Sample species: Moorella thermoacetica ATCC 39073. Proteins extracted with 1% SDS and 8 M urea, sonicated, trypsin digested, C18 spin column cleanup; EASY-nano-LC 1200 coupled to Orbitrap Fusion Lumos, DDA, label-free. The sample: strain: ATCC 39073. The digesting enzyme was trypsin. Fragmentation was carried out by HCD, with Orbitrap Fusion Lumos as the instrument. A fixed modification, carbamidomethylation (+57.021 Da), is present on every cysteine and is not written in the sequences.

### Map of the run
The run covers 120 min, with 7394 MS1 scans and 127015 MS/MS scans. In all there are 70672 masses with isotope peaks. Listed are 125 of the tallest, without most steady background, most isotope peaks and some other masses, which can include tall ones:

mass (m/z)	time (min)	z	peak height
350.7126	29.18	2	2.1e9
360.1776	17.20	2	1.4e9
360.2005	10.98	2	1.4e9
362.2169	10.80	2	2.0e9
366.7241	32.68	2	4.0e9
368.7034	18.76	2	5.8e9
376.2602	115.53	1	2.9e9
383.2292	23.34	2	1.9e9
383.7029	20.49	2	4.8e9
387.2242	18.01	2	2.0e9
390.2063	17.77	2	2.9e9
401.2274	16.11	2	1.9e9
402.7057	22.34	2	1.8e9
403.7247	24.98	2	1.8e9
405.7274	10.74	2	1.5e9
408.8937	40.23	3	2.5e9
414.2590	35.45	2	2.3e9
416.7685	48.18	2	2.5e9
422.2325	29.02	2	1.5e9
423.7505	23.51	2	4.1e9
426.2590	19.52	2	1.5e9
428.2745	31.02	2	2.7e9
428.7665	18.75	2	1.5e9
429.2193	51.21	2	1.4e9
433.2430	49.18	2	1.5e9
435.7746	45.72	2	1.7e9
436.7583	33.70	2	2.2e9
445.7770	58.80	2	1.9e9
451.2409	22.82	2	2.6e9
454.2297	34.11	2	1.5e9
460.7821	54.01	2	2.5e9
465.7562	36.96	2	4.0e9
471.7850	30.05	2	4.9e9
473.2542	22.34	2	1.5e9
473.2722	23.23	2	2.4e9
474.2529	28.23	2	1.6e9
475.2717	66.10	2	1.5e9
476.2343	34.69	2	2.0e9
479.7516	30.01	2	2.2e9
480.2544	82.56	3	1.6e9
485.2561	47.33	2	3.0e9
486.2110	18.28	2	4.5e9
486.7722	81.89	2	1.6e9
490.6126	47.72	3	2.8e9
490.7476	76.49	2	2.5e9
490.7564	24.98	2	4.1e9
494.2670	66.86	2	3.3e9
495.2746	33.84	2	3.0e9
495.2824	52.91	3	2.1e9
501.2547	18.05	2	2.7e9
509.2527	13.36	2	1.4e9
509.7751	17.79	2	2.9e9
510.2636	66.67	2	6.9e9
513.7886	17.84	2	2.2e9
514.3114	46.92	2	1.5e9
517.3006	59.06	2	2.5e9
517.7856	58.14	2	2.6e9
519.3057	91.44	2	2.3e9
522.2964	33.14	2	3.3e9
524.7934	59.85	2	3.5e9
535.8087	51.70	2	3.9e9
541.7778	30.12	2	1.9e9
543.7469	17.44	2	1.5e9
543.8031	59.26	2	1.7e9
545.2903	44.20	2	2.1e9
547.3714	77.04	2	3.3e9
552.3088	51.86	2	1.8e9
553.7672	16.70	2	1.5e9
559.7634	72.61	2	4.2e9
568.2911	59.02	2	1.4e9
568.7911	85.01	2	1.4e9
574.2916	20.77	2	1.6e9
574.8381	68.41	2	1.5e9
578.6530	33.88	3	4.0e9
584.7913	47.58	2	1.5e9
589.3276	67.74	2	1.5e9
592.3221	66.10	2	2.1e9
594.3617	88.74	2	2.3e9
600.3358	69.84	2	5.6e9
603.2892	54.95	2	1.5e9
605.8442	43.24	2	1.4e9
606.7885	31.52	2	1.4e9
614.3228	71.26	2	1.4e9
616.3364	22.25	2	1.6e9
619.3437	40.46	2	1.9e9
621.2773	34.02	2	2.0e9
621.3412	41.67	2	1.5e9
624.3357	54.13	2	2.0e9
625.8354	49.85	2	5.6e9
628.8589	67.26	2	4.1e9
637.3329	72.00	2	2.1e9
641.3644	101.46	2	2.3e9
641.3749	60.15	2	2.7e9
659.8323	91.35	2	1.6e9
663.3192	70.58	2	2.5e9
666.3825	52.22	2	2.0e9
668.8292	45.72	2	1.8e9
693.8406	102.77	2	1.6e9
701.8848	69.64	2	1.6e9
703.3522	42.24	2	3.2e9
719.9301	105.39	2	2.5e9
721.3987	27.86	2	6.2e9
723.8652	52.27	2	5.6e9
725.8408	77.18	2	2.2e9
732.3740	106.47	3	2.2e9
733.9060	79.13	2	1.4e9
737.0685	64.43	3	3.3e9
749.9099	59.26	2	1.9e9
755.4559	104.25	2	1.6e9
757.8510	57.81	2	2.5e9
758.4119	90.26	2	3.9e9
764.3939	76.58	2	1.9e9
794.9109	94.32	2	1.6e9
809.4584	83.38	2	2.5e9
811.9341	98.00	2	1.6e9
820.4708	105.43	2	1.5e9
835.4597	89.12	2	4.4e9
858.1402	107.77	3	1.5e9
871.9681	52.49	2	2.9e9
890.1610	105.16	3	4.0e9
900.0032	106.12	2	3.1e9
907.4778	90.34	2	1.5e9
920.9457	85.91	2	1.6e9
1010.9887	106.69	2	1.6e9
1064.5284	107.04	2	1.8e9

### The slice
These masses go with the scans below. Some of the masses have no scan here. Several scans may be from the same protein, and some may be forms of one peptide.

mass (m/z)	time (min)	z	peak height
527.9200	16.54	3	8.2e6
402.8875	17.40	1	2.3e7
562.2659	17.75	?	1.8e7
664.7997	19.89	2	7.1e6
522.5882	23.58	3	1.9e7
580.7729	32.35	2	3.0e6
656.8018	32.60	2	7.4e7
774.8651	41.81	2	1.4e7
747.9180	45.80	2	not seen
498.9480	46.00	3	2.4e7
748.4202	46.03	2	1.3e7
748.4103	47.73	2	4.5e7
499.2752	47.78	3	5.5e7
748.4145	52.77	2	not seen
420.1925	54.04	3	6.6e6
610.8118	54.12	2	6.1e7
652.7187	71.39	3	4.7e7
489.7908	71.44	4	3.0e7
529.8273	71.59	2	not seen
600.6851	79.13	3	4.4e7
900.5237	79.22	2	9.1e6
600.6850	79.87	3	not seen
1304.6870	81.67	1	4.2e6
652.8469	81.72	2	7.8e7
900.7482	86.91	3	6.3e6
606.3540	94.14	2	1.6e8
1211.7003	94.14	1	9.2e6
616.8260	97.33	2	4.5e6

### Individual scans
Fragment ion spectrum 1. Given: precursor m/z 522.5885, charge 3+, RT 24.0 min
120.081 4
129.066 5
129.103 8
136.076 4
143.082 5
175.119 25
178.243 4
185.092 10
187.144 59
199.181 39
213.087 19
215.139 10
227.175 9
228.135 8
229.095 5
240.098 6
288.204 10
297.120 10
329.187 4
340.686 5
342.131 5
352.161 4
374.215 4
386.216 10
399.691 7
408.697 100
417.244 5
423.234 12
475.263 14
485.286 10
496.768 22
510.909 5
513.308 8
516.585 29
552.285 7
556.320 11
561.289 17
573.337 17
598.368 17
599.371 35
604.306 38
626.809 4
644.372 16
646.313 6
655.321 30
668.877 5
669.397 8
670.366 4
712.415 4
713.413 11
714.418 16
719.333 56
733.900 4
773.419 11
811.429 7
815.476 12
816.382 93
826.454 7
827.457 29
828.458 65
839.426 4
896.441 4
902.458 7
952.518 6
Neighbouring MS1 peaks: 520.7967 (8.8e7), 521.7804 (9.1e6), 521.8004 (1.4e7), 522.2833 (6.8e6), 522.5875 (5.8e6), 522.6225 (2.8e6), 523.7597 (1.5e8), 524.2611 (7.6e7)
Peak annotations:
175.12 y1 +R
423.23 y8^2
496.77 y9^2 +F
561.29 y10^2 +E
626.81 y11^2 +M
655.32 y12^2 +G
670.37 y6-17
827.46 y8-18
552.29 y10-18^2
646.31 y12-18^2
240.10 b2-17
297.12 b3-17
516.59 p-18^3
120.08 Imm-F
Peptide candidates:
  QQGMEFGTTTGRPR, high, 99%
From: Adenylosuccinate synthetase (purA, Q2RG43)
Likely also present: AAEEAGVEIR (2+), giving b2 143.08, y2 288.20, y3 417.24, y5 573.34, y6 644.37, y7 773.42, y8 902.46

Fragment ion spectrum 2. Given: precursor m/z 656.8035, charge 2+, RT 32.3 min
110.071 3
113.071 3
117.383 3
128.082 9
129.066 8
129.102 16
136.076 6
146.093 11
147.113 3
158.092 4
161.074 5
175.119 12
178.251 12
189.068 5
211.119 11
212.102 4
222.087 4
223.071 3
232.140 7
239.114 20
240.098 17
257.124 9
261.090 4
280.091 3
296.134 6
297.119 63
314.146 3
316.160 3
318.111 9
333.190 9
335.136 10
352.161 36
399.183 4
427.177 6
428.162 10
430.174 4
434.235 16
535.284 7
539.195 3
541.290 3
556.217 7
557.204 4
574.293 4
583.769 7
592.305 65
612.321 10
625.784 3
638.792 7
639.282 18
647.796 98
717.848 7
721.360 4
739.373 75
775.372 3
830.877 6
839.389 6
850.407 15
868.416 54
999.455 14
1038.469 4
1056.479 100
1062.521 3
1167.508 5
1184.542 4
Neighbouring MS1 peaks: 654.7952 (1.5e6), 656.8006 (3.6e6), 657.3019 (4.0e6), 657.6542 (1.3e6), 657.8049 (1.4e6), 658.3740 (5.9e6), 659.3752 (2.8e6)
Peak annotations:
175.12 y1 +R
232.14 y2 +G
333.19 y3 +T
434.24 y4 +T
535.28 y5 +T
592.31 y6 +G
739.37 y7 +F
868.42 y8 +E
999.46 y9 +M
1056.48 y10 +G
1184.54 y11 +Q
257.12 b2 +QQ
314.15 b3 +G
158.09 y1-17
316.16 y3-17
574.29 y6-18
721.36 y7-18
850.41 y8-18
1038.47 y10-18
1167.51 y11-17
583.77 y11-18^2
239.11 b2-18
240.10 b2-17
296.13 b3-18
297.12 b3-17
427.18 b4-18
428.16 b4-17
556.22 b5-18
557.20 b5-17
647.80 p-18^2
161.07 GM-28 internal
189.07 GM internal
261.09 ME internal
318.11 GME internal
Peptide candidates:
  QQGMEFGTTTGR, high, 99%
From: Adenylosuccinate synthetase (purA, Q2RG43)

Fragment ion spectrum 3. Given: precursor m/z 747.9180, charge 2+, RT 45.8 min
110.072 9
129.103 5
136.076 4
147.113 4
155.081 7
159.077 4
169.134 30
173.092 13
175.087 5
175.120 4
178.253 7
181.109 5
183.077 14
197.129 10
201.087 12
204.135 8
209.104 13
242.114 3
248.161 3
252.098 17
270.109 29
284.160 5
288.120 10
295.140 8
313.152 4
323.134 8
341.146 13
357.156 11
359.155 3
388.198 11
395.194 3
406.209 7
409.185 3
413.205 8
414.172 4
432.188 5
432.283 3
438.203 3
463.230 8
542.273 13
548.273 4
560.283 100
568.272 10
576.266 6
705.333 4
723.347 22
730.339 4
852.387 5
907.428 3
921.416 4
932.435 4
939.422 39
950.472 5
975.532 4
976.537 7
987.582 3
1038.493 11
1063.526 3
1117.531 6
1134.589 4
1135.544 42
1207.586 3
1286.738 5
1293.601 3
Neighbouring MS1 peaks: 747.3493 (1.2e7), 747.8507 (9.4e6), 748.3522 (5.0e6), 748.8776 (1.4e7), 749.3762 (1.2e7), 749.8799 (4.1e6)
Peak annotations:
147.11 y1 +K
248.16 y2 +T
432.28 y4 +AL
987.58 y10
1286.74 y13 +AEV
209.10 b2 +HA
409.19 b4 +AE
950.47 b10
1134.59 b12 +IA
129.10 y1-18
181.11 a2
110.07 Imm-H
Peptide candidates:
  HAAEVNGLTGIALTK, fairly high, 90%
From: Adenylosuccinate synthetase (purA, Q2RG43)

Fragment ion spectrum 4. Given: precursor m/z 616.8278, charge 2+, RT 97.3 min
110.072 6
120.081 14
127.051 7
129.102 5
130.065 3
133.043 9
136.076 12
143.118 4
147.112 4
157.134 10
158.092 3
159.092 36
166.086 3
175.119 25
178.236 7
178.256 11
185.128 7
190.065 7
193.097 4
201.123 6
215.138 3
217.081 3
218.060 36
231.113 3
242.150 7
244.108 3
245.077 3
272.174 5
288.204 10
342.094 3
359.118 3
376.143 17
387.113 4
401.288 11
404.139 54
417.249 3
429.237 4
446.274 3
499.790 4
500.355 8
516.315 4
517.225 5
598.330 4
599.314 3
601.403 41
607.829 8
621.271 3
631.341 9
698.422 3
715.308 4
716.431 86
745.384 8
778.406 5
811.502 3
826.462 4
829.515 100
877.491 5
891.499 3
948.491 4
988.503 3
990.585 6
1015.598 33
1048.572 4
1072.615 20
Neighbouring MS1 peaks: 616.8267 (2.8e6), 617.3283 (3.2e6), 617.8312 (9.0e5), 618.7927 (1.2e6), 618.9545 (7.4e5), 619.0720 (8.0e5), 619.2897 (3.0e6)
Peak annotations:
175.12 y1 +R
288.20 y2 +L
401.29 y3 +I
500.36 y4 +V
601.40 y5 +T
716.43 y6 +D
829.52 y7 +L
1015.60 y8 +W
1072.62 y9 +G
218.06 b2 +CG
404.14 b3 +W
517.23 b4 +L
158.09 y1-17
698.42 y6-18
811.50 y7-18
499.79 y8-17^2
133.04 a1
190.07 a2
376.14 a3
201.12 TV internal
217.08 DT internal
244.11 GW internal
429.24 LDTV internal
159.09 Imm-W
Peptide candidates:
  CGWLDTVILR, high, 99%
From: Adenylosuccinate synthetase (purA, Q2RG43)

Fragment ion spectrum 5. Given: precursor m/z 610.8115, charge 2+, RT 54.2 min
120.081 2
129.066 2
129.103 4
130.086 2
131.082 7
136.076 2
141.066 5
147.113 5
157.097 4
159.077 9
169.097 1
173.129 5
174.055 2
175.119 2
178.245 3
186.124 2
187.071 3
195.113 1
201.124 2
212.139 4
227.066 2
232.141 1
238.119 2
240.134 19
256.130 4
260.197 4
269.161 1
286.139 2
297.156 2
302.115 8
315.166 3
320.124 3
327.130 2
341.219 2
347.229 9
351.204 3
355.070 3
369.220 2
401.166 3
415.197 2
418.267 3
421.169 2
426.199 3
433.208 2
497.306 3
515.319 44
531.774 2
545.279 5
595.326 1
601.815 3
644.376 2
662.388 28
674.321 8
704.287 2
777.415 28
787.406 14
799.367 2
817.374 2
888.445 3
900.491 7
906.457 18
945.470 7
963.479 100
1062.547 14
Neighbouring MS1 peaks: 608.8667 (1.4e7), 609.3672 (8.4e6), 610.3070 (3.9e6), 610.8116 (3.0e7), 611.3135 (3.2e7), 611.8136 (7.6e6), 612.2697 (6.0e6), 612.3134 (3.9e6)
Peak annotations:
147.11 y1 +K
260.20 y2 +L
347.23 y3 +S
418.27 y4 +A
515.32 y5 +P
662.39 y6 +F
777.42 y7 +D
906.46 y8 +E
963.48 y9 +G
1062.55 y10 +V
531.77 y10^2
159.08 b2 +GT
315.17 b4 +VG
129.10 y1-18
130.09 y1-17
497.31 y5-18
644.38 y6-18
888.45 y8-18
945.47 y9-18
141.07 b2-18
240.13 b3-18
297.16 b4-18
426.20 b5-18
131.08 a2
157.10 VG internal
169.10 PA internal
173.13 TV-28 internal
187.07 GE internal
201.12 TV internal
238.12 PAS-18 internal
256.13 PAS internal
286.14 VGE internal
401.17 VGED internal
120.08 Imm-F
Peptide candidates:
  GTVGEDFPASLK, high, 99%
From: Adenylosuccinate synthetase (purA, Q2RG43)

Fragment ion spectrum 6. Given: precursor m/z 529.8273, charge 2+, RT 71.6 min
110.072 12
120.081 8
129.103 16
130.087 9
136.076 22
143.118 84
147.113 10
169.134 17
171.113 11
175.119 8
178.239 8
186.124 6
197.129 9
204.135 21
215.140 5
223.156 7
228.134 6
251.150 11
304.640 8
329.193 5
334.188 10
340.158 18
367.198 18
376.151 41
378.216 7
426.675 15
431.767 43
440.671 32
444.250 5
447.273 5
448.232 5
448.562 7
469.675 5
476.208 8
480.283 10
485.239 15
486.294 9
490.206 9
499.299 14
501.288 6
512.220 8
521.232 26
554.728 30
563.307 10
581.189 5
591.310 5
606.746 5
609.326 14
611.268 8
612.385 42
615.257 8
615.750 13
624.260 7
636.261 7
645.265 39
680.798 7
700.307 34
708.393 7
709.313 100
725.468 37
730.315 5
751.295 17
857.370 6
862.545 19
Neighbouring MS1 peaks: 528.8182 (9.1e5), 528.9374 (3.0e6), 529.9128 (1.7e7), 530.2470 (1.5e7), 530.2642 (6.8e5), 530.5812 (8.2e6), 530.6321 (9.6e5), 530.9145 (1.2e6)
Peak annotations:
175.12 y1 +R
329.19 y3 +GP
499.30 y5 +AV
612.39 y6 +I
725.47 y7 +L
431.77 y8^2 +H
197.13 b2 +PV
334.19 b3 +H
447.27 b4 +L
169.13 a2
110.07 Imm-H
Peptide candidates:
  PVHLIAVGPR, high, 99%
From: Adenylosuccinate synthetase (purA, Q2RG43)

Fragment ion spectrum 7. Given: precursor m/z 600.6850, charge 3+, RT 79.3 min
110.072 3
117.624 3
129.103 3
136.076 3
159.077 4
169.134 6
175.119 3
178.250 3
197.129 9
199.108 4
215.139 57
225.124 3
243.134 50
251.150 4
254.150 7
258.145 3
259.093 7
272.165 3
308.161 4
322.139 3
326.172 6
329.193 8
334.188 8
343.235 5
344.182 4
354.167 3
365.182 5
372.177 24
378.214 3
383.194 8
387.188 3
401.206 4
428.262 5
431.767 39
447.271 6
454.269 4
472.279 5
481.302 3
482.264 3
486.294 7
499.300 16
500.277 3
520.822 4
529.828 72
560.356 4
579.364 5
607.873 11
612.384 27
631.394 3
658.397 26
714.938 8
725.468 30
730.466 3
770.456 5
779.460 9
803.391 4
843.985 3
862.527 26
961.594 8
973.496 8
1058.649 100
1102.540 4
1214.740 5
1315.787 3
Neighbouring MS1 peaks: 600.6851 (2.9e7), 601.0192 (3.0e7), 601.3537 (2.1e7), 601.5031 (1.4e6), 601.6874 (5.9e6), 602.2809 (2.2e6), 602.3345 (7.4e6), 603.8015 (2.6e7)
Relative to scan 6, the neutral mass is about 741.39 Da heavier. Shared peaks include scan 6's y1, y3, y5, y6, y7 and y8^2.
Peak annotations:
175.12 y1 +R
329.19 y3 +GP
428.26 y4 +V
499.30 y5 +A
612.38 y6 +I
725.47 y7 +L
862.53 y8 +H
431.77 y8^2
961.59 y9 +V
481.30 y9^2
1058.65 y10 +P
529.83 y10^2
579.36 y11^2 +V
1214.74 y12 +G
607.87 y12^2
1315.79 y13 +T
658.40 y13^2
714.94 y14^2 +L
779.46 y15^2 +E
843.99 y16^2 +E
243.13 b2 +LE
372.18 b3 +E
770.46 y15-18^2
225.12 b2-18
354.17 b3-18
215.14 a2
344.18 a3
159.08 TG internal
169.13 VP-28 internal
197.13 VP internal
251.15 HL internal
254.15 GVP internal
258.15 TGV internal
259.09 EE internal
334.19 PVH internal
401.21 ELTG internal
447.27 PVHL internal
560.36 PVHLI internal
631.39 PVHLIA internal
110.07 Imm-H
Peptide candidates:
  LEELTGVPVHLIAVGPR, high, 99%
From: Adenylosuccinate synthetase (purA, Q2RG43)

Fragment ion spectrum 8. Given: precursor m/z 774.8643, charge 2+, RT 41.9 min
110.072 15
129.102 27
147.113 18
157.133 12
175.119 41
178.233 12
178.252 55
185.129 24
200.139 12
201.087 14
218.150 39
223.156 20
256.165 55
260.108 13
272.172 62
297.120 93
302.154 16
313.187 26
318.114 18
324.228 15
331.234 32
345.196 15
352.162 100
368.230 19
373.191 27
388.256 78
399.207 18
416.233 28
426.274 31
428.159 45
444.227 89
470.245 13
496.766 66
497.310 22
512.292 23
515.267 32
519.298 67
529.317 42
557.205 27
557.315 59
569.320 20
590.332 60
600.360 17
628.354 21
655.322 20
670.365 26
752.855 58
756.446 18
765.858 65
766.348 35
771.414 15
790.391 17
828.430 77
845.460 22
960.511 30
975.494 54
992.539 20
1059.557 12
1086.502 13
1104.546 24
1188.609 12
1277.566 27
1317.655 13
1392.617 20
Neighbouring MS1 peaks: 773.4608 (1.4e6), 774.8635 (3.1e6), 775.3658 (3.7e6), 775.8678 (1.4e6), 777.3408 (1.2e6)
Against scan 1, the neutral mass is about 17.03 Da lighter. Shared peaks include that scan's y1, y9^2 and y12^2.
Peak annotations:
175.12 y1 +R
272.17 y2 +P
845.46 y8
992.54 y9 +F
496.77 y9^2
655.32 y12^2 +GME
297.12 b3 +[-17.0265]-QQG
428.16 b4 +M
557.21 b5 +E
1277.57 b12
569.32 y5-17
670.37 y6-17
771.41 y7-17
828.43 y8-17
975.49 y9-17
1104.55 y10-17
765.86 p-18^2
766.35 p-17^2
318.11 GME internal
Peptide candidates:
  [-17.0265]-QQGMEFGTTTGRPR, high, 99%
From: Adenylosuccinate synthetase (purA, Q2RG43)

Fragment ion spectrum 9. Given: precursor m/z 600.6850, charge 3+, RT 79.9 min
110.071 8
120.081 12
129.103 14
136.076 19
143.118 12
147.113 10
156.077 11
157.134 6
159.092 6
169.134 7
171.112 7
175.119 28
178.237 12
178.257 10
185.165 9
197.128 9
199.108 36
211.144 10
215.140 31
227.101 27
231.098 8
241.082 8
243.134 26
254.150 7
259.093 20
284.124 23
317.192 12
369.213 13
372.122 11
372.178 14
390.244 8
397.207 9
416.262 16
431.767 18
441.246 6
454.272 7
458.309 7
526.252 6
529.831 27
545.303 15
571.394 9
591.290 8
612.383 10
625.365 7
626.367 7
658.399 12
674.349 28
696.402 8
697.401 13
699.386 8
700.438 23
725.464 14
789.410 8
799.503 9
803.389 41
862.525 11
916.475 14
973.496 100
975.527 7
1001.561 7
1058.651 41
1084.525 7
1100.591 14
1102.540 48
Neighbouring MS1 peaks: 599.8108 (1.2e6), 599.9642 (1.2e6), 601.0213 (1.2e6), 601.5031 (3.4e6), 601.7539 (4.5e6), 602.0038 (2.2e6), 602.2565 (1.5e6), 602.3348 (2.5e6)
Same precursor as scan 7. Recurring here: scan 7's y1, y6, y7, y8, y8^2, y10, y10^2 and y13^2.
Peak annotations:
175.12 y1 +R
612.38 y6
725.46 y7 +L
862.53 y8 +H
431.77 y8^2
1058.65 y10 +PV
529.83 y10^2
658.40 y13^2 +TGV
243.13 b2 +LE
372.18 b3 +E
215.14 a2
254.15 GVP internal
110.07 Imm-H
Peptide candidates:
  LEELTGVPVHLIAVGPR, high, 99%
From: Adenylosuccinate synthetase (purA, Q2RG43)

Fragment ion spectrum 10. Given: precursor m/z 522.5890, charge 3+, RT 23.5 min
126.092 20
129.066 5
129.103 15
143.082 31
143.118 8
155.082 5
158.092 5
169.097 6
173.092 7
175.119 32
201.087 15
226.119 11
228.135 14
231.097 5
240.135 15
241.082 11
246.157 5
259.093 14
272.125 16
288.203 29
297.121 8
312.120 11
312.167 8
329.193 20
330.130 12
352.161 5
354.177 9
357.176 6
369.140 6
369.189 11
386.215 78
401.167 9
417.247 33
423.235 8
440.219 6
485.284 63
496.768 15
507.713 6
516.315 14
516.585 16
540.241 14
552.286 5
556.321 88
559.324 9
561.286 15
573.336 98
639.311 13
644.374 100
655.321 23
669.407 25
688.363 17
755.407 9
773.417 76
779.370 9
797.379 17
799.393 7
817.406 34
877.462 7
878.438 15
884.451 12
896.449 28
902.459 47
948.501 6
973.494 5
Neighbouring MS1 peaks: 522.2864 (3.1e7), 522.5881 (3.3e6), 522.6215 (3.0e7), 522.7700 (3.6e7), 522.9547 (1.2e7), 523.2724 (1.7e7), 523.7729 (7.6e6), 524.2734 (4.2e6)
Same precursor as scan 1 and at about the same time. Shared peaks include scan 1's y1, y8^2, y9^2, y10^2 and y12^2.
Peak annotations:
175.12 y1 +R
423.24 y8^2
496.77 y9^2 +F
561.29 y10^2 +E
655.32 y12^2 +GM
158.09 y1-17
552.29 y10-18^2
297.12 b3-17
516.59 p-18^3
Peptide candidates:
  QQGMEFGTTTGRPR, fairly high, 85%
  something unlisted, very low, 15%
From: Adenylosuccinate synthetase (purA, Q2RG43)
Likely also present: AAEEAGVEIR (2+), giving b2 143.08, b3 272.13, y2 288.20, b4 401.17, y3 417.25, y4 516.32, y5 573.34, y6 644.37, y7 773.42, y8 902.46, y9 973.49

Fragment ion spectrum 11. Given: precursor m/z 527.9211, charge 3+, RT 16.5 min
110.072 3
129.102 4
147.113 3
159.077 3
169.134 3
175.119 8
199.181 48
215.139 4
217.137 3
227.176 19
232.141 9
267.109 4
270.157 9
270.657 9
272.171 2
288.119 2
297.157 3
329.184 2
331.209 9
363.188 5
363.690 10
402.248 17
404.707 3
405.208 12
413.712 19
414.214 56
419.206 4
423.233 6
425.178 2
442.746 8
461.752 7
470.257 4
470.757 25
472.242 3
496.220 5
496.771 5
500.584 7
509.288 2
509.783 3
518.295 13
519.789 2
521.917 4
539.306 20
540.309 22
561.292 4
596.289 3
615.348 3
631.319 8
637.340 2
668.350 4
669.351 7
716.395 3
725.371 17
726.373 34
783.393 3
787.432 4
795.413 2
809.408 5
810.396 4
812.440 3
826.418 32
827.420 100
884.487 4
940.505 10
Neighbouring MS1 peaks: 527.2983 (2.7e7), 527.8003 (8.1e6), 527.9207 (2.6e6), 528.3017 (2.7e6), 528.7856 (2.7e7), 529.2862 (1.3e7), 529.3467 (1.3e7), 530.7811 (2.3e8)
Against scan 10, this peptide measures about 16.00 Da heavier. The peaks in common include scan 10's y1, y8^2, y9^2 and y10^2.
Peak annotations:
175.12 y1 +R
272.17 y2 +P
423.23 y8^2
496.77 y9^2 +F
561.29 y10^2 +E
521.92 p-18^3
Peptide candidates:
  QQGM[+15.9949]EFGTTTGRPR, fairly high, 90%
From: Adenylosuccinate synthetase (purA, Q2RG43)

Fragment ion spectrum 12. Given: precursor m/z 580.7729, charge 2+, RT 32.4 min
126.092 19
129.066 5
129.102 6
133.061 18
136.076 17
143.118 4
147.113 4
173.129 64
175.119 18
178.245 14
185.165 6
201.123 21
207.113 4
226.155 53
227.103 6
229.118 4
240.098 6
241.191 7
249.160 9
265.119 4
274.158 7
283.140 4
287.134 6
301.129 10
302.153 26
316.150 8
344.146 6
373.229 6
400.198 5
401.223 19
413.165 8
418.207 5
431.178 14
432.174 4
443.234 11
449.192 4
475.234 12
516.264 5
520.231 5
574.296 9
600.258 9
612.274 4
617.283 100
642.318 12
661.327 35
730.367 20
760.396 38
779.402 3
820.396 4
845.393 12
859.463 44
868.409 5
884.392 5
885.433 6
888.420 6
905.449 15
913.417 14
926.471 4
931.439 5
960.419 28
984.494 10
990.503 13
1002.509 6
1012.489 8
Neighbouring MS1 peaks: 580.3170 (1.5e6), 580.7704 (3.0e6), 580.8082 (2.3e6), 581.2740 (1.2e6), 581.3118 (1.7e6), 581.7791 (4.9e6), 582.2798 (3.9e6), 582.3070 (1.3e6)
Peak annotations:
175.12 y1 +R
449.19 y3 +NC
520.23 y4 +A
617.28 y5 +P
730.37 y6 +L
845.39 y7 +D
960.42 y8 +D
201.12 b2 +SL
316.15 b3 +D
431.18 b4 +D
600.26 y5-17
413.17 b4-18
173.13 a2
283.14 PAN internal
344.15 LDD internal
Peptide candidates:
  SLDDLPANCR, high, 99%
From: Adenylosuccinate synthetase (purA, Q2RG43)

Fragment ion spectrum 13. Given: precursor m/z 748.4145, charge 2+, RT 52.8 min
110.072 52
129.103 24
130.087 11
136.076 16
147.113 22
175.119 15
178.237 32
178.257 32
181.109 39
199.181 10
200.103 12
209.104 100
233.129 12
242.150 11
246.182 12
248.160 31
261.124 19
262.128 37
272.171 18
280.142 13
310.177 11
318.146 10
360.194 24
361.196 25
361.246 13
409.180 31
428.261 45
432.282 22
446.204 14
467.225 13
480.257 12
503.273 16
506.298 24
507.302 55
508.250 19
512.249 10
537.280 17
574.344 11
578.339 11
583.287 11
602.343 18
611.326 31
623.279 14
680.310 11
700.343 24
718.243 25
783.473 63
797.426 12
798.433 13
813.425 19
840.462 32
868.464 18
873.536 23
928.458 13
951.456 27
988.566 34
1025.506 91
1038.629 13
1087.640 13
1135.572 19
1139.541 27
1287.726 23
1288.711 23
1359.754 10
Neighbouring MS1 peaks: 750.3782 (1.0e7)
Compared with scan 3, the neutral mass is about 0.99 Da heavier. The peaks in common include scan 3's b2, b4, y1, y2 and y4. Shifted by that mass: that scan's b10 to 951.46, b12 to 1135.57, y10 to 988.57, y13 to 1287.73.
Peak annotations:
147.11 y1 +K
248.16 y2 +T
361.25 y3 +L
432.28 y4 +A
873.54 y9
988.57 y10 +N[+0.9840]
1087.64 y11 +V
1287.73 y13 +AE
209.10 b2 +HA
280.14 b3 +A
409.18 b4 +E
508.25 b5 +V
623.28 b6 +N[+0.9840]
680.31 b7 +G
951.46 b10 +LTG
1135.57 b12 +IA
129.10 y1-18
130.09 y1-17
428.26 y9-18^2
262.13 b3-18
467.23 b10-18^2
181.11 a2
480.26 a5
242.15 GIA internal
110.07 Imm-H
Peptide candidates:
  HAAEVN[+0.9840]GLTGIALTK, high, 99%
From: Adenylosuccinate synthetase (purA, Q2RG43)

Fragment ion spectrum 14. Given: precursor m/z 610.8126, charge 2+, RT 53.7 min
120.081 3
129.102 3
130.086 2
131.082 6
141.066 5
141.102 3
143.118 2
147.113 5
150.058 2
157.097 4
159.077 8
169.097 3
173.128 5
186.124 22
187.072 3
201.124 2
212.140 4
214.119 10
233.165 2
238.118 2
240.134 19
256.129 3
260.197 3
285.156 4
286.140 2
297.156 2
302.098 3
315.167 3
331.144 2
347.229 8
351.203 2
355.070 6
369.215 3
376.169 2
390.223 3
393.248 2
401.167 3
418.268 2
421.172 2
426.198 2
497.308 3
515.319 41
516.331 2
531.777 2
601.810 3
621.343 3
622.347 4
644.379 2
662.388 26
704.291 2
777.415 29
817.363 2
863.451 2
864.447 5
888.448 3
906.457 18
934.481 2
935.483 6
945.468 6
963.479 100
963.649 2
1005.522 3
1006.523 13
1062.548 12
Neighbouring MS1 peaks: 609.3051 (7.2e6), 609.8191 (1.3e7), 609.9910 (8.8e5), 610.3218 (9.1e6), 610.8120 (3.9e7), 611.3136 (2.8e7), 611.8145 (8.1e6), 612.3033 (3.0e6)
Same precursor as scan 5 and at about the same time. Shared peaks include scan 5's y4, y5, y6, y7, y8, y9, y10 and y10^2.
Peak annotations:
147.11 y1 +K
260.20 y2 +L
347.23 y3 +S
418.27 y4 +A
515.32 y5 +P
662.39 y6 +F
777.42 y7 +D
906.46 y8 +E
963.48 y9 +G
1062.55 y10 +V
531.78 y10^2
159.08 b2 +GT
315.17 b4 +VG
129.10 y1-18
130.09 y1-17
497.31 y5-18
644.38 y6-18
888.45 y8-18
945.47 y9-18
141.07 b2-18
240.13 b3-18
297.16 b4-18
426.20 b5-18
131.08 a2
601.81 p-18^2
141.10 PA-28 internal
157.10 VG internal
169.10 PA internal
173.13 TV-28 internal
187.07 GE internal
201.12 TV internal
238.12 PAS-18 internal
256.13 PAS internal
286.14 VGE internal
302.10 GED internal
369.22 PASL internal
401.17 VGED internal
120.08 Imm-F
Peptide candidates:
  GTVGEDFPASLK, high, 99%
From: Adenylosuccinate synthetase (purA, Q2RG43)

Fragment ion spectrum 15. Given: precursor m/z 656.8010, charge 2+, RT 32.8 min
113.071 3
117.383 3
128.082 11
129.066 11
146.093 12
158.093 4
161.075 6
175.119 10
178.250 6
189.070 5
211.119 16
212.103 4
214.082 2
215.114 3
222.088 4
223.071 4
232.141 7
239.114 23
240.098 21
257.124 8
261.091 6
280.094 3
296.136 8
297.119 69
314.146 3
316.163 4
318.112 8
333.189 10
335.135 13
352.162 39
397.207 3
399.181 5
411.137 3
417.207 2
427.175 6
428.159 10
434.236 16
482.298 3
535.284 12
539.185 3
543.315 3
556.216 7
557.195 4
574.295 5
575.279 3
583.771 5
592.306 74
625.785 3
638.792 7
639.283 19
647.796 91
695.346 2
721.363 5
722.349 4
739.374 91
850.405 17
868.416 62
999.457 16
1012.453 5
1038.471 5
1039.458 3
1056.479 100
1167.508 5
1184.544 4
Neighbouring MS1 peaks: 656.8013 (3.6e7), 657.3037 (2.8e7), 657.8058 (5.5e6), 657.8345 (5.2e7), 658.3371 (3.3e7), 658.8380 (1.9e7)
Same precursor as scan 2 and at about the same time. Shared peaks include scan 2's y4, y5, y6, y7, y8, y9, y10 and y11.
Peak annotations:
175.12 y1 +R
232.14 y2 +G
333.19 y3 +T
434.24 y4 +T
535.28 y5 +T
592.31 y6 +G
739.37 y7 +F
868.42 y8 +E
999.46 y9 +M
1056.48 y10 +G
1184.54 y11 +Q
257.12 b2 +QQ
314.15 b3 +G
158.09 y1-17
215.11 y2-17
316.16 y3-17
417.21 y4-17
574.30 y6-18
575.28 y6-17
721.36 y7-18
722.35 y7-17
850.41 y8-18
1038.47 y10-18
1039.46 y10-17
1167.51 y11-17
583.77 y11-18^2
239.11 b2-18
240.10 b2-17
296.14 b3-18
297.12 b3-17
427.18 b4-18
428.16 b4-17
556.22 b5-18
647.80 p-18^2
161.08 GM-28 internal
189.07 GM internal
261.09 ME internal
318.11 GME internal
Peptide candidates:
  QQGMEFGTTTGR, high, 99%
From: Adenylosuccinate synthetase (purA, Q2RG43)

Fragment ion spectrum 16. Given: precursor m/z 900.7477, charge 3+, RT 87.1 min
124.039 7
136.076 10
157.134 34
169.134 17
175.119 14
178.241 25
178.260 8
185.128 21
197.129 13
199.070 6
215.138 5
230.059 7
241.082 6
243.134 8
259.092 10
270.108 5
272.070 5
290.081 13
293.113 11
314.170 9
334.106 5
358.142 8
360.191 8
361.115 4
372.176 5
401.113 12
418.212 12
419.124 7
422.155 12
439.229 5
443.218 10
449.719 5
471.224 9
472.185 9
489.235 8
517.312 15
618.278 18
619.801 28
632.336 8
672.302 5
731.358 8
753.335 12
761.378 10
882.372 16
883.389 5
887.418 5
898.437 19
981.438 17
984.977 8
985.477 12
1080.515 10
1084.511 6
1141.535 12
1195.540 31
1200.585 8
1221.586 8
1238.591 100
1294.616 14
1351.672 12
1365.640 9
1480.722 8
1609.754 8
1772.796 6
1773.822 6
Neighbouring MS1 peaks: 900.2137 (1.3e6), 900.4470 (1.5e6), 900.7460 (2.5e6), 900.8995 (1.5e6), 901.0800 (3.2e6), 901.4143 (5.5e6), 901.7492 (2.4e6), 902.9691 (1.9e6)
Peak annotations:
175.12 y1 +R
517.31 y5
632.34 y6 +D
761.38 y7 +E
898.44 y8 +H
449.72 y8^2
1084.51 y9 +W
1141.54 y10 +G
1238.59 y11 +P
619.80 y11^2
1351.67 y12 +L
1480.72 y13 +E
1609.75 y14 +E
984.98 y17^2 +PVY
185.13 b2 +AL
314.17 b3 +E
443.22 b4 +E
157.13 a2
169.13 PV-28 internal
197.13 PV internal
215.14 IT internal
241.08 EE-18 internal
243.13 LE internal
259.09 EE internal
272.07 EC-18 internal
290.08 EC internal
293.11 YE internal
360.19 PVY internal
372.18 LEE internal
401.11 EEC-18 internal
419.12 EEC internal
422.16 YEE internal
489.24 EPVY internal
618.28 PVYEE internal
731.36 PVYEEL internal
136.08 Imm-Y
985.48 y17^2 M+1
Peptide candidates:
  ALEECEPVYEELPGWHEDITGAR, high, 99%
From: Adenylosuccinate synthetase (purA, Q2RG43)

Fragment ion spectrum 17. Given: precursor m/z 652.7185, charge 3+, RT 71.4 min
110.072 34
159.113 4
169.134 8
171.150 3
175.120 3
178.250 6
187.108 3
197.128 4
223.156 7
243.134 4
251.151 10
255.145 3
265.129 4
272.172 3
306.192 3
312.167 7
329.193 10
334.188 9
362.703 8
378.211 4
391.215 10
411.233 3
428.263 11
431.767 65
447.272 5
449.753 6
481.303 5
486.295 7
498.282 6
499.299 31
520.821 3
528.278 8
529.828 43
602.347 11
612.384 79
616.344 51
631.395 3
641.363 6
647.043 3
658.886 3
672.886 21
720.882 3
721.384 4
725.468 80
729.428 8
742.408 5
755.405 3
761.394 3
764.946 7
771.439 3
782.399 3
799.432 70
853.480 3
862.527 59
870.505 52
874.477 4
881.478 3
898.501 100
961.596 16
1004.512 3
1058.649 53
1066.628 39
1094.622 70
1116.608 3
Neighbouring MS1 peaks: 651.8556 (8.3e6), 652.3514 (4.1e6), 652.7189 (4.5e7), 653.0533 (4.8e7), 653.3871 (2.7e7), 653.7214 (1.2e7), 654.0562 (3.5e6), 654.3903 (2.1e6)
Relative to scan 7, this peptide measures about 156.10 Da heavier. Shared peaks include scan 7's y6, y7, y8, y8^2, y9, y9^2, y10 and y10^2. Moved by the same mass: scan 7's b3 to 528.28 (b4 here).
Peak annotations:
175.12 y1 +R
272.17 y2 +P
329.19 y3 +G
428.26 y4 +V
499.30 y5 +A
612.38 y6 +I
725.47 y7 +L
862.53 y8 +H
431.77 y8^2
961.60 y9 +V
481.30 y9^2
1058.65 y10 +P
529.83 y10^2
528.28 b4
641.36 b5 +L
742.41 b6 +T
799.43 b7 +G
898.50 b8 +V
449.75 b8^2
498.28 b9^2 +P
1094.62 b10 +V
616.34 b11^2 +H
672.89 b12^2 +L
729.43 b13^2 +I
764.95 b14^2 +A
255.15 y2-17
312.17 y3-17
411.23 y4-17
362.70 b6-18^2
782.40 b7-17
391.22 b7-18^2
881.48 b8-17
771.44 a7
870.51 a8
1066.63 a10
647.04 p-17^3
169.13 VP-28 internal
197.13 VP internal
223.16 HL-28 internal
243.13 LE internal
251.15 HL internal
334.19 PVH internal
447.27 PVHL internal
631.40 PVHLIA internal
110.07 Imm-H
Peptide candidates:
  RLEELTGVPVHLIAVGPR, high, 99%
From: Adenylosuccinate synthetase (purA, Q2RG43)

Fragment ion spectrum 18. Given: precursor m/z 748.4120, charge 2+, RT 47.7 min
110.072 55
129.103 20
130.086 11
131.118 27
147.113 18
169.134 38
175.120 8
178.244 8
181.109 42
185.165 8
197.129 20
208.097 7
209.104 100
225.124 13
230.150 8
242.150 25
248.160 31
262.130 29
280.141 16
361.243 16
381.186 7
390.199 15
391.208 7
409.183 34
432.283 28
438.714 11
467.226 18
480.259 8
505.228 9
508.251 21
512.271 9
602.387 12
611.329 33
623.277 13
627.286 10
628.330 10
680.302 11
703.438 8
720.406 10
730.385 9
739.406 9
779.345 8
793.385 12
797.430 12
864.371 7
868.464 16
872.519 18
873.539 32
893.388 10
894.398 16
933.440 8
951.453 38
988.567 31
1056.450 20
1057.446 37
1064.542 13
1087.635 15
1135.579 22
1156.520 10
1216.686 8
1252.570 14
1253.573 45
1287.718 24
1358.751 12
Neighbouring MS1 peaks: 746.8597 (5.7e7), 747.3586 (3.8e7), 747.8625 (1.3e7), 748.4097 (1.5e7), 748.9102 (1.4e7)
Same precursor as scan 13, but 5 min earlier. Recurring here: that scan's y1, y2, y3, y4, y9, y10, y11 and y13.
Peak annotations:
147.11 y1 +K
248.16 y2 +T
361.24 y3 +L
432.28 y4 +A
602.39 y6 +GI
703.44 y7 +T
873.54 y9 +GL
988.57 y10 +N[+0.9840]
1087.64 y11 +V
1216.69 y12 +E
1287.72 y13 +A
1358.75 y14 +A
209.10 b2 +HA
280.14 b3 +A
409.18 b4 +E
508.25 b5 +V
623.28 b6 +N[+0.9840]
680.30 b7 +G
793.39 b8 +L
951.45 b10 +TG
1064.54 b11 +I
1135.58 b12 +A
129.10 y1-18
130.09 y1-17
230.15 y2-18
262.13 b3-18
438.71 b9-18^2
933.44 b10-18
467.23 b10-18^2
181.11 a2
381.19 a4
480.26 a5
739.41 p-18^2
242.15 GIA internal
110.07 Imm-H
Peptide candidates:
  HAAEVN[+0.9840]GLTGIALTK, high, 99%
From: Adenylosuccinate synthetase (purA, Q2RG43)

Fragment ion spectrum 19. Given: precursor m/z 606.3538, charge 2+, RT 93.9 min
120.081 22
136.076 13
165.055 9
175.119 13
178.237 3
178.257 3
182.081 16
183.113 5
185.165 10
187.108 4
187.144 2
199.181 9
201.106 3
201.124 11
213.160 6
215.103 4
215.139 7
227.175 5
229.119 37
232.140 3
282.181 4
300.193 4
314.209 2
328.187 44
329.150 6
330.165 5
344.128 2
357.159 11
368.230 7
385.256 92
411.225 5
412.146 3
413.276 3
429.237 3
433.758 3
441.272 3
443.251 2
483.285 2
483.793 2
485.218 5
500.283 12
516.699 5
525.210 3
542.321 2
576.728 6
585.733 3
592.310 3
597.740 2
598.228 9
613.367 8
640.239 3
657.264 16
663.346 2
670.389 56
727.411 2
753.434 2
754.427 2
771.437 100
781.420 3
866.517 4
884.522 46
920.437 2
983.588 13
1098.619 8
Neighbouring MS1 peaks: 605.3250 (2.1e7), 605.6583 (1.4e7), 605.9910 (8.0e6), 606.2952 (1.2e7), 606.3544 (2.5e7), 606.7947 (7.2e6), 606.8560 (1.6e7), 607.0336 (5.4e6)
Peak annotations:
175.12 y1 +R
385.26 y3 +PL
500.28 y4 +D
613.37 y5 +L
670.39 y6 +G
771.44 y7 +T
884.52 y8 +L
983.59 y9 +V
1098.62 y10 +D
229.12 b2 +LD
328.19 b3 +V
441.27 b4 +L
542.32 b5 +T
368.23 y3-17
753.43 y7-18
866.52 y8-18
433.76 y8-18^2
201.12 a2
300.19 a3
413.28 a4
185.17 VL-28 internal
187.11 DV-28 internal
187.14 LT-28 internal
213.16 VL internal
215.10 DV internal
215.14 LT internal
314.21 VLT internal
429.24 DVLT internal
Peptide candidates:
  LDVLTGLDPLR, high, 99%
From: Adenylosuccinate synthetase (purA, Q2RG43)

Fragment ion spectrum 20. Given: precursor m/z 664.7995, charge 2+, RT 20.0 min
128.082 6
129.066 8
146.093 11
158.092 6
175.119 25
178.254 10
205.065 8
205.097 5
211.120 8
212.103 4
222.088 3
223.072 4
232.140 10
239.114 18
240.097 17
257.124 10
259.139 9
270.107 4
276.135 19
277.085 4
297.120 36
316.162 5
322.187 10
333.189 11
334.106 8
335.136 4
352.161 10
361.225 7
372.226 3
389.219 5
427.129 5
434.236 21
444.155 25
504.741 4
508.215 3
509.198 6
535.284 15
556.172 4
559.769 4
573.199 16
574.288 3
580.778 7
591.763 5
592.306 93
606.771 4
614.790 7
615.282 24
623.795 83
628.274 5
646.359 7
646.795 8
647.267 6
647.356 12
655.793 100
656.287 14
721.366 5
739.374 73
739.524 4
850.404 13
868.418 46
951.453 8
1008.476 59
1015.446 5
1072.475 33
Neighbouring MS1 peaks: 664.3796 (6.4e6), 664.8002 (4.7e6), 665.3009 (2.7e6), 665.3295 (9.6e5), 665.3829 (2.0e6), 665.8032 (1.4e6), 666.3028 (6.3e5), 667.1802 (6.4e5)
Against scan 2, this peptide measures about 15.99 Da heavier. Recurring here: that scan's y1, y2, y3, y4, y5, y6, y7 and y8. Moved by the same mass: that scan's y9 to 1015.45, y10 to 1072.48.
Peak annotations:
175.12 y1 +R
232.14 y2 +G
333.19 y3 +T
434.24 y4 +T
535.28 y5 +T
592.31 y6 +G
739.37 y7 +F
868.42 y8 +E
1015.45 y9 +M[+15.9949]
1072.48 y10 +G
257.12 b2 +QQ
158.09 y1-17
316.16 y3-17
721.37 y7-18
850.40 y8-18
951.45 y9-64
1008.48 y10-64
591.76 y11-18^2
239.11 b2-18
240.10 b2-17
297.12 b3-17
444.16 b4-17
573.20 b5-17
655.79 p-18^2
656.29 p-17^2
205.07 GM[+15.9949] internal
205.10 FG internal
277.09 M[+15.9949]E internal
334.11 GM[+15.9949]E internal
Peptide candidates:
  QQGM[+15.9949]EFGTTTGR, high, 99%
From: Adenylosuccinate synthetase (purA, Q2RG43)

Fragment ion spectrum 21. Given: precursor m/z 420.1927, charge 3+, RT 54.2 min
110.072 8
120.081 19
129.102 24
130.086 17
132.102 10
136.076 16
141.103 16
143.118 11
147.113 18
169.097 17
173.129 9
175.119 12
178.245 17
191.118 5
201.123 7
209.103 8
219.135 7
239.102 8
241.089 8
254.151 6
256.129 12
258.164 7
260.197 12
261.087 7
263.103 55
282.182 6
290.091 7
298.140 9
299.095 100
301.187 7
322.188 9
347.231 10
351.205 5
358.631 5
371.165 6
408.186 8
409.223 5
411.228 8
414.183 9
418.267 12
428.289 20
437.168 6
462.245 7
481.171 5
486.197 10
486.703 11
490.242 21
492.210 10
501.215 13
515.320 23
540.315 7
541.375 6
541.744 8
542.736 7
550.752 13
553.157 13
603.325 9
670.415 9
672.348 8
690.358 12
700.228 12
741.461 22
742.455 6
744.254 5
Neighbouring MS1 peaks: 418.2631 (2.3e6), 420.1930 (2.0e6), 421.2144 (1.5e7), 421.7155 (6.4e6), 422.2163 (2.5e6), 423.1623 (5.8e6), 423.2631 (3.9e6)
Against scan 14, the neutral mass is about 37.95 Da heavier. The peaks in common include scan 14's y1, y2, y3, y4 and y5. Shifted by that mass, divided by the ion's charge: scan 14's y10^2 to 550.75.
Peak annotations:
147.11 y1 +K
260.20 y2 +L
347.23 y3 +S
418.27 y4 +A
515.32 y5 +P
258.16 y5^2
408.19 y7^2 +D[+37.9469]F
501.22 y9^2 +GE
550.75 y10^2 +V
744.25 b7
129.10 y1-18
130.09 y1-17
201.12 y4-17^2
492.21 y9-18^2
541.74 y10-18^2
256.13 PAS internal
120.08 Imm-F
Peptide candidates:
  GTVGEDFPASLK with a calcium ion in place of two protons (+37.947 Da); the site is not settled, fairly high, 90%
From: Adenylosuccinate synthetase (purA, Q2RG43)

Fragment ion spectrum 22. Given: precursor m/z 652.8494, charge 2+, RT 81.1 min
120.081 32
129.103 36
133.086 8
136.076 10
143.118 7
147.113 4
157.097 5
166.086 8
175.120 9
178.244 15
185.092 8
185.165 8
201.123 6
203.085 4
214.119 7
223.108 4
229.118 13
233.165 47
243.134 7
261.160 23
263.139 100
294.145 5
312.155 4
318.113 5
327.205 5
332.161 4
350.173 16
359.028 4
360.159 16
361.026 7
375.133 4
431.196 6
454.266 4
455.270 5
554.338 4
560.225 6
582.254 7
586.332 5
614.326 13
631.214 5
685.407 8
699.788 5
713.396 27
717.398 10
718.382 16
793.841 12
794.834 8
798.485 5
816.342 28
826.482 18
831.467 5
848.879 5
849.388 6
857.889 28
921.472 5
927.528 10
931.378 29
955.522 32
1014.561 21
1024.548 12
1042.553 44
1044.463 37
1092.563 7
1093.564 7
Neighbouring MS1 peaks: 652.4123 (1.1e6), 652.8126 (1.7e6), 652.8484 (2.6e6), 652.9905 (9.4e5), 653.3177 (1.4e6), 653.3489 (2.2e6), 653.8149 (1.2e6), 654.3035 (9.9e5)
Peak annotations:
166.09 y1 +F
263.14 y2 +P
350.17 y3 +S
614.33 b5
713.40 b6 +V
826.48 b7 +L
955.52 b8 +E
1042.55 b9 +S
332.16 y3-18
1024.55 b9-18
586.33 a5
798.49 a7
927.53 a8
1014.56 a9
120.08 Imm-F
Peptide candidates:
  RDQTIVLESPF, high, 99%
From: Adenylosuccinate synthetase (purA, Q2RG43)

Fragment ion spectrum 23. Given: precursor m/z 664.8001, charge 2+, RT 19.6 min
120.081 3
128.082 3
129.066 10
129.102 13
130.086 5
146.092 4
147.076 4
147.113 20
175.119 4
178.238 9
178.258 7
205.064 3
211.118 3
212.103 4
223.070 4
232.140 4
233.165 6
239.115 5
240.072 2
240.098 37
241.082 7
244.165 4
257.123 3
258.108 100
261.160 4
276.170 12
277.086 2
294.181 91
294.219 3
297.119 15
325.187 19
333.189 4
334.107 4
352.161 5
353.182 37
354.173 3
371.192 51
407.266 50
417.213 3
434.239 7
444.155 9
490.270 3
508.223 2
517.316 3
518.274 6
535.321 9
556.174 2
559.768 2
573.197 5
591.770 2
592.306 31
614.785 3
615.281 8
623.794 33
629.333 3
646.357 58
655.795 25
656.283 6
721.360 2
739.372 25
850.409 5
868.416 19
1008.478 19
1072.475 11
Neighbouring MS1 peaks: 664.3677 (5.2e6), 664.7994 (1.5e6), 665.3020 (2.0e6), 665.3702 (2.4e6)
The same precursor as scan 20 and at about the same time. Shared peaks include that scan's y1, y2, y3, y4, y6, y7, y8 and y10.
Peak annotations:
175.12 y1 +R
232.14 y2 +G
333.19 y3 +T
434.24 y4 +T
592.31 y6 +GT
739.37 y7 +F
868.42 y8 +E
508.22 y9^2 +M[+15.9949]
1072.48 y10 +G
257.12 b2 +QQ
417.21 y4-17
721.36 y7-18
850.41 y8-18
1008.48 y10-64
591.77 y11-18^2
239.12 b2-18
240.10 b2-17
297.12 b3-17
444.16 b4-17
573.20 b5-17
655.80 p-18^2
656.28 p-17^2
334.11 GM[+15.9949]E internal
120.08 Imm-F
Peptide candidates:
  QQGM[+15.9949]EFGTTTGR, high, 99%
From: Adenylosuccinate synthetase (purA, Q2RG43)

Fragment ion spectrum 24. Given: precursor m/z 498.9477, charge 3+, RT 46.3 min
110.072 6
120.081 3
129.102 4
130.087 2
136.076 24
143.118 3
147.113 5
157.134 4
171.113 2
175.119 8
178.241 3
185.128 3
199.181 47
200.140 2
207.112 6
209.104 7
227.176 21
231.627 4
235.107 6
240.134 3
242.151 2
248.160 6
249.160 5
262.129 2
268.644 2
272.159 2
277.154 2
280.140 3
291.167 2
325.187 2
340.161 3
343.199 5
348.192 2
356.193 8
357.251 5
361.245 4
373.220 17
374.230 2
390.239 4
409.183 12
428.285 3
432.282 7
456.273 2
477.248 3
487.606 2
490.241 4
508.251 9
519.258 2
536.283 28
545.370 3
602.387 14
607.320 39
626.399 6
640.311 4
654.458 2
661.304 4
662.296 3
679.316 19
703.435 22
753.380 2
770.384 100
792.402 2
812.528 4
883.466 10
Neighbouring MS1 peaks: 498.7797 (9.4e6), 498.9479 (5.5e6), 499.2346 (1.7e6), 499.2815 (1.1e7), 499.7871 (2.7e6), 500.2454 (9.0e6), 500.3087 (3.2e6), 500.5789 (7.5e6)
The same neutral mass as scan 3, in a different charge state and at about the same time. Shared peaks include scan 3's b2, b4, y1, y2 and y4.
Peak annotations:
147.11 y1 +K
248.16 y2 +T
361.25 y3 +L
432.28 y4 +A
545.37 y5 +I
602.39 y6 +G
703.44 y7 +T
209.10 b2 +HA
280.14 b3 +A
409.18 b4 +E
508.25 b5 +V
679.32 b7 +NG
340.16 b7^2
792.40 b8 +L
129.10 y1-18
130.09 y1-17
262.13 b3-18
490.24 b5-18
661.30 b7-18
242.15 GIA internal
272.16 GLT internal
343.20 TGIA internal
110.07 Imm-H
Peptide candidates:
  HAAEVNGLTGIALTK, high, 99%
From: Adenylosuccinate synthetase (purA, Q2RG43)
Likely also present: LLYAYPTR (2+), giving y1 175.12, b2 227.18, y3 373.22, b3 390.24, y4 536.28, y5 607.32, y6 770.38, y7 883.47

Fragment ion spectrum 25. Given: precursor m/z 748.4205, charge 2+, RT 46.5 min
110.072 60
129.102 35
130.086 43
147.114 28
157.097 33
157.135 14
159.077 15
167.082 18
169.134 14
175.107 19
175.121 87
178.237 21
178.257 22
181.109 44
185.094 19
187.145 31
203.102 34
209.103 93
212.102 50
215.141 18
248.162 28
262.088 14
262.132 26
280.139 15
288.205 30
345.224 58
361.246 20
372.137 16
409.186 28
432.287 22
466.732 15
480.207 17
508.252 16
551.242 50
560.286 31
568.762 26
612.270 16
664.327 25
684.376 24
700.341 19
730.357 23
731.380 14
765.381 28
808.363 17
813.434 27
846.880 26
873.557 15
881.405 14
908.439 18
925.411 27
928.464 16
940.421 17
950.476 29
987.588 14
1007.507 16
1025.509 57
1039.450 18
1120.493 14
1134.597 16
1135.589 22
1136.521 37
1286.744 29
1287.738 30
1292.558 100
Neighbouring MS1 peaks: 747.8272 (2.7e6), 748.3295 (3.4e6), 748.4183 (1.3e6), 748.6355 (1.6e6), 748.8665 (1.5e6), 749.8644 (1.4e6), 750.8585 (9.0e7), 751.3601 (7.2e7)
Peak annotations:
147.11 y1 +K
248.16 y2 +T
361.25 y3 +L
432.29 y4 +A
987.59 y10
1286.74 y13 +AEV
209.10 b2 +HA
280.14 b3 +A
409.19 b4 +E
508.25 b5 +V
950.48 b10
1134.60 b12 +IA
129.10 y1-18
130.09 y1-17
262.13 b3-18
466.73 b10-18^2
181.11 a2
110.07 Imm-H
1287.74 y13 M+1
Peptide candidates:
  HAAEVNGLTGIALTK as its M+1 isotope, high, 99%
From: Adenylosuccinate synthetase (purA, Q2RG43)

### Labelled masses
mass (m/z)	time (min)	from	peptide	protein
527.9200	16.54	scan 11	QQGM[+15.9949]EFGTTTGRPR	purA
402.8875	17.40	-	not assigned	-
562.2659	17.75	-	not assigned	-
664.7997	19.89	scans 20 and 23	QQGM[+15.9949]EFGTTTGR	purA
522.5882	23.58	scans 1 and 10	QQGMEFGTTTGRPR	purA
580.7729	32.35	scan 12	SLDDLPANCR	purA
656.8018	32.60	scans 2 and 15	QQGMEFGTTTGR	purA
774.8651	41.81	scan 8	[-17.0265]-QQGMEFGTTTGRPR	purA
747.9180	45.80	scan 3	HAAEVNGLTGIALTK	purA
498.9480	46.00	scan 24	HAAEVNGLTGIALTK	purA
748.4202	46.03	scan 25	HAAEVNGLTGIALTK as its M+1 isotope	purA
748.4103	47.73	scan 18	HAAEVN[+0.9840]GLTGIALTK	purA
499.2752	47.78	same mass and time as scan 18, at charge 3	HAAEVN[+0.9840]GLTGIALTK	purA
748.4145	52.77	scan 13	HAAEVN[+0.9840]GLTGIALTK	purA
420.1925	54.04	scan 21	GTVGEDFPASLK plus a calcium ion in place of two protons (+37.947 Da), site not determined	purA
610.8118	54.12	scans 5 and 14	GTVGEDFPASLK	purA
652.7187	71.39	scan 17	RLEELTGVPVHLIAVGPR	purA
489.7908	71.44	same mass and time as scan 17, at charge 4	RLEELTGVPVHLIAVGPR	purA
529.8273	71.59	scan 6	PVHLIAVGPR	purA
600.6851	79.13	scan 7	LEELTGVPVHLIAVGPR	purA
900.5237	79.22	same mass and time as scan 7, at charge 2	LEELTGVPVHLIAVGPR	purA
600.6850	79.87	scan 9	LEELTGVPVHLIAVGPR	purA
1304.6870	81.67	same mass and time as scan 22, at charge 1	RDQTIVLESPF	purA
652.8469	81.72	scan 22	RDQTIVLESPF	purA
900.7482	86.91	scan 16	ALEECEPVYEELPGWHEDITGAR	purA
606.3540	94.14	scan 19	LDVLTGLDPLR	purA
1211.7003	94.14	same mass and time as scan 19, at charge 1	LDVLTGLDPLR	purA
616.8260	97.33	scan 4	CGWLDTVILR	purA

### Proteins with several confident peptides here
- Scans 1, 2, 3, 4, 5, 6, 7, 8, 9, 10, 11, 12, 13, 14, 15, 16, 17, 18, 19, 20, 21, 22, 23, 24 and 25: 12 peptides of Adenylosuccinate synthetase (purA, Q2RG43). These scans cover residues 291-304, 306-341, 350-394 and 399-427 of its 427 residues.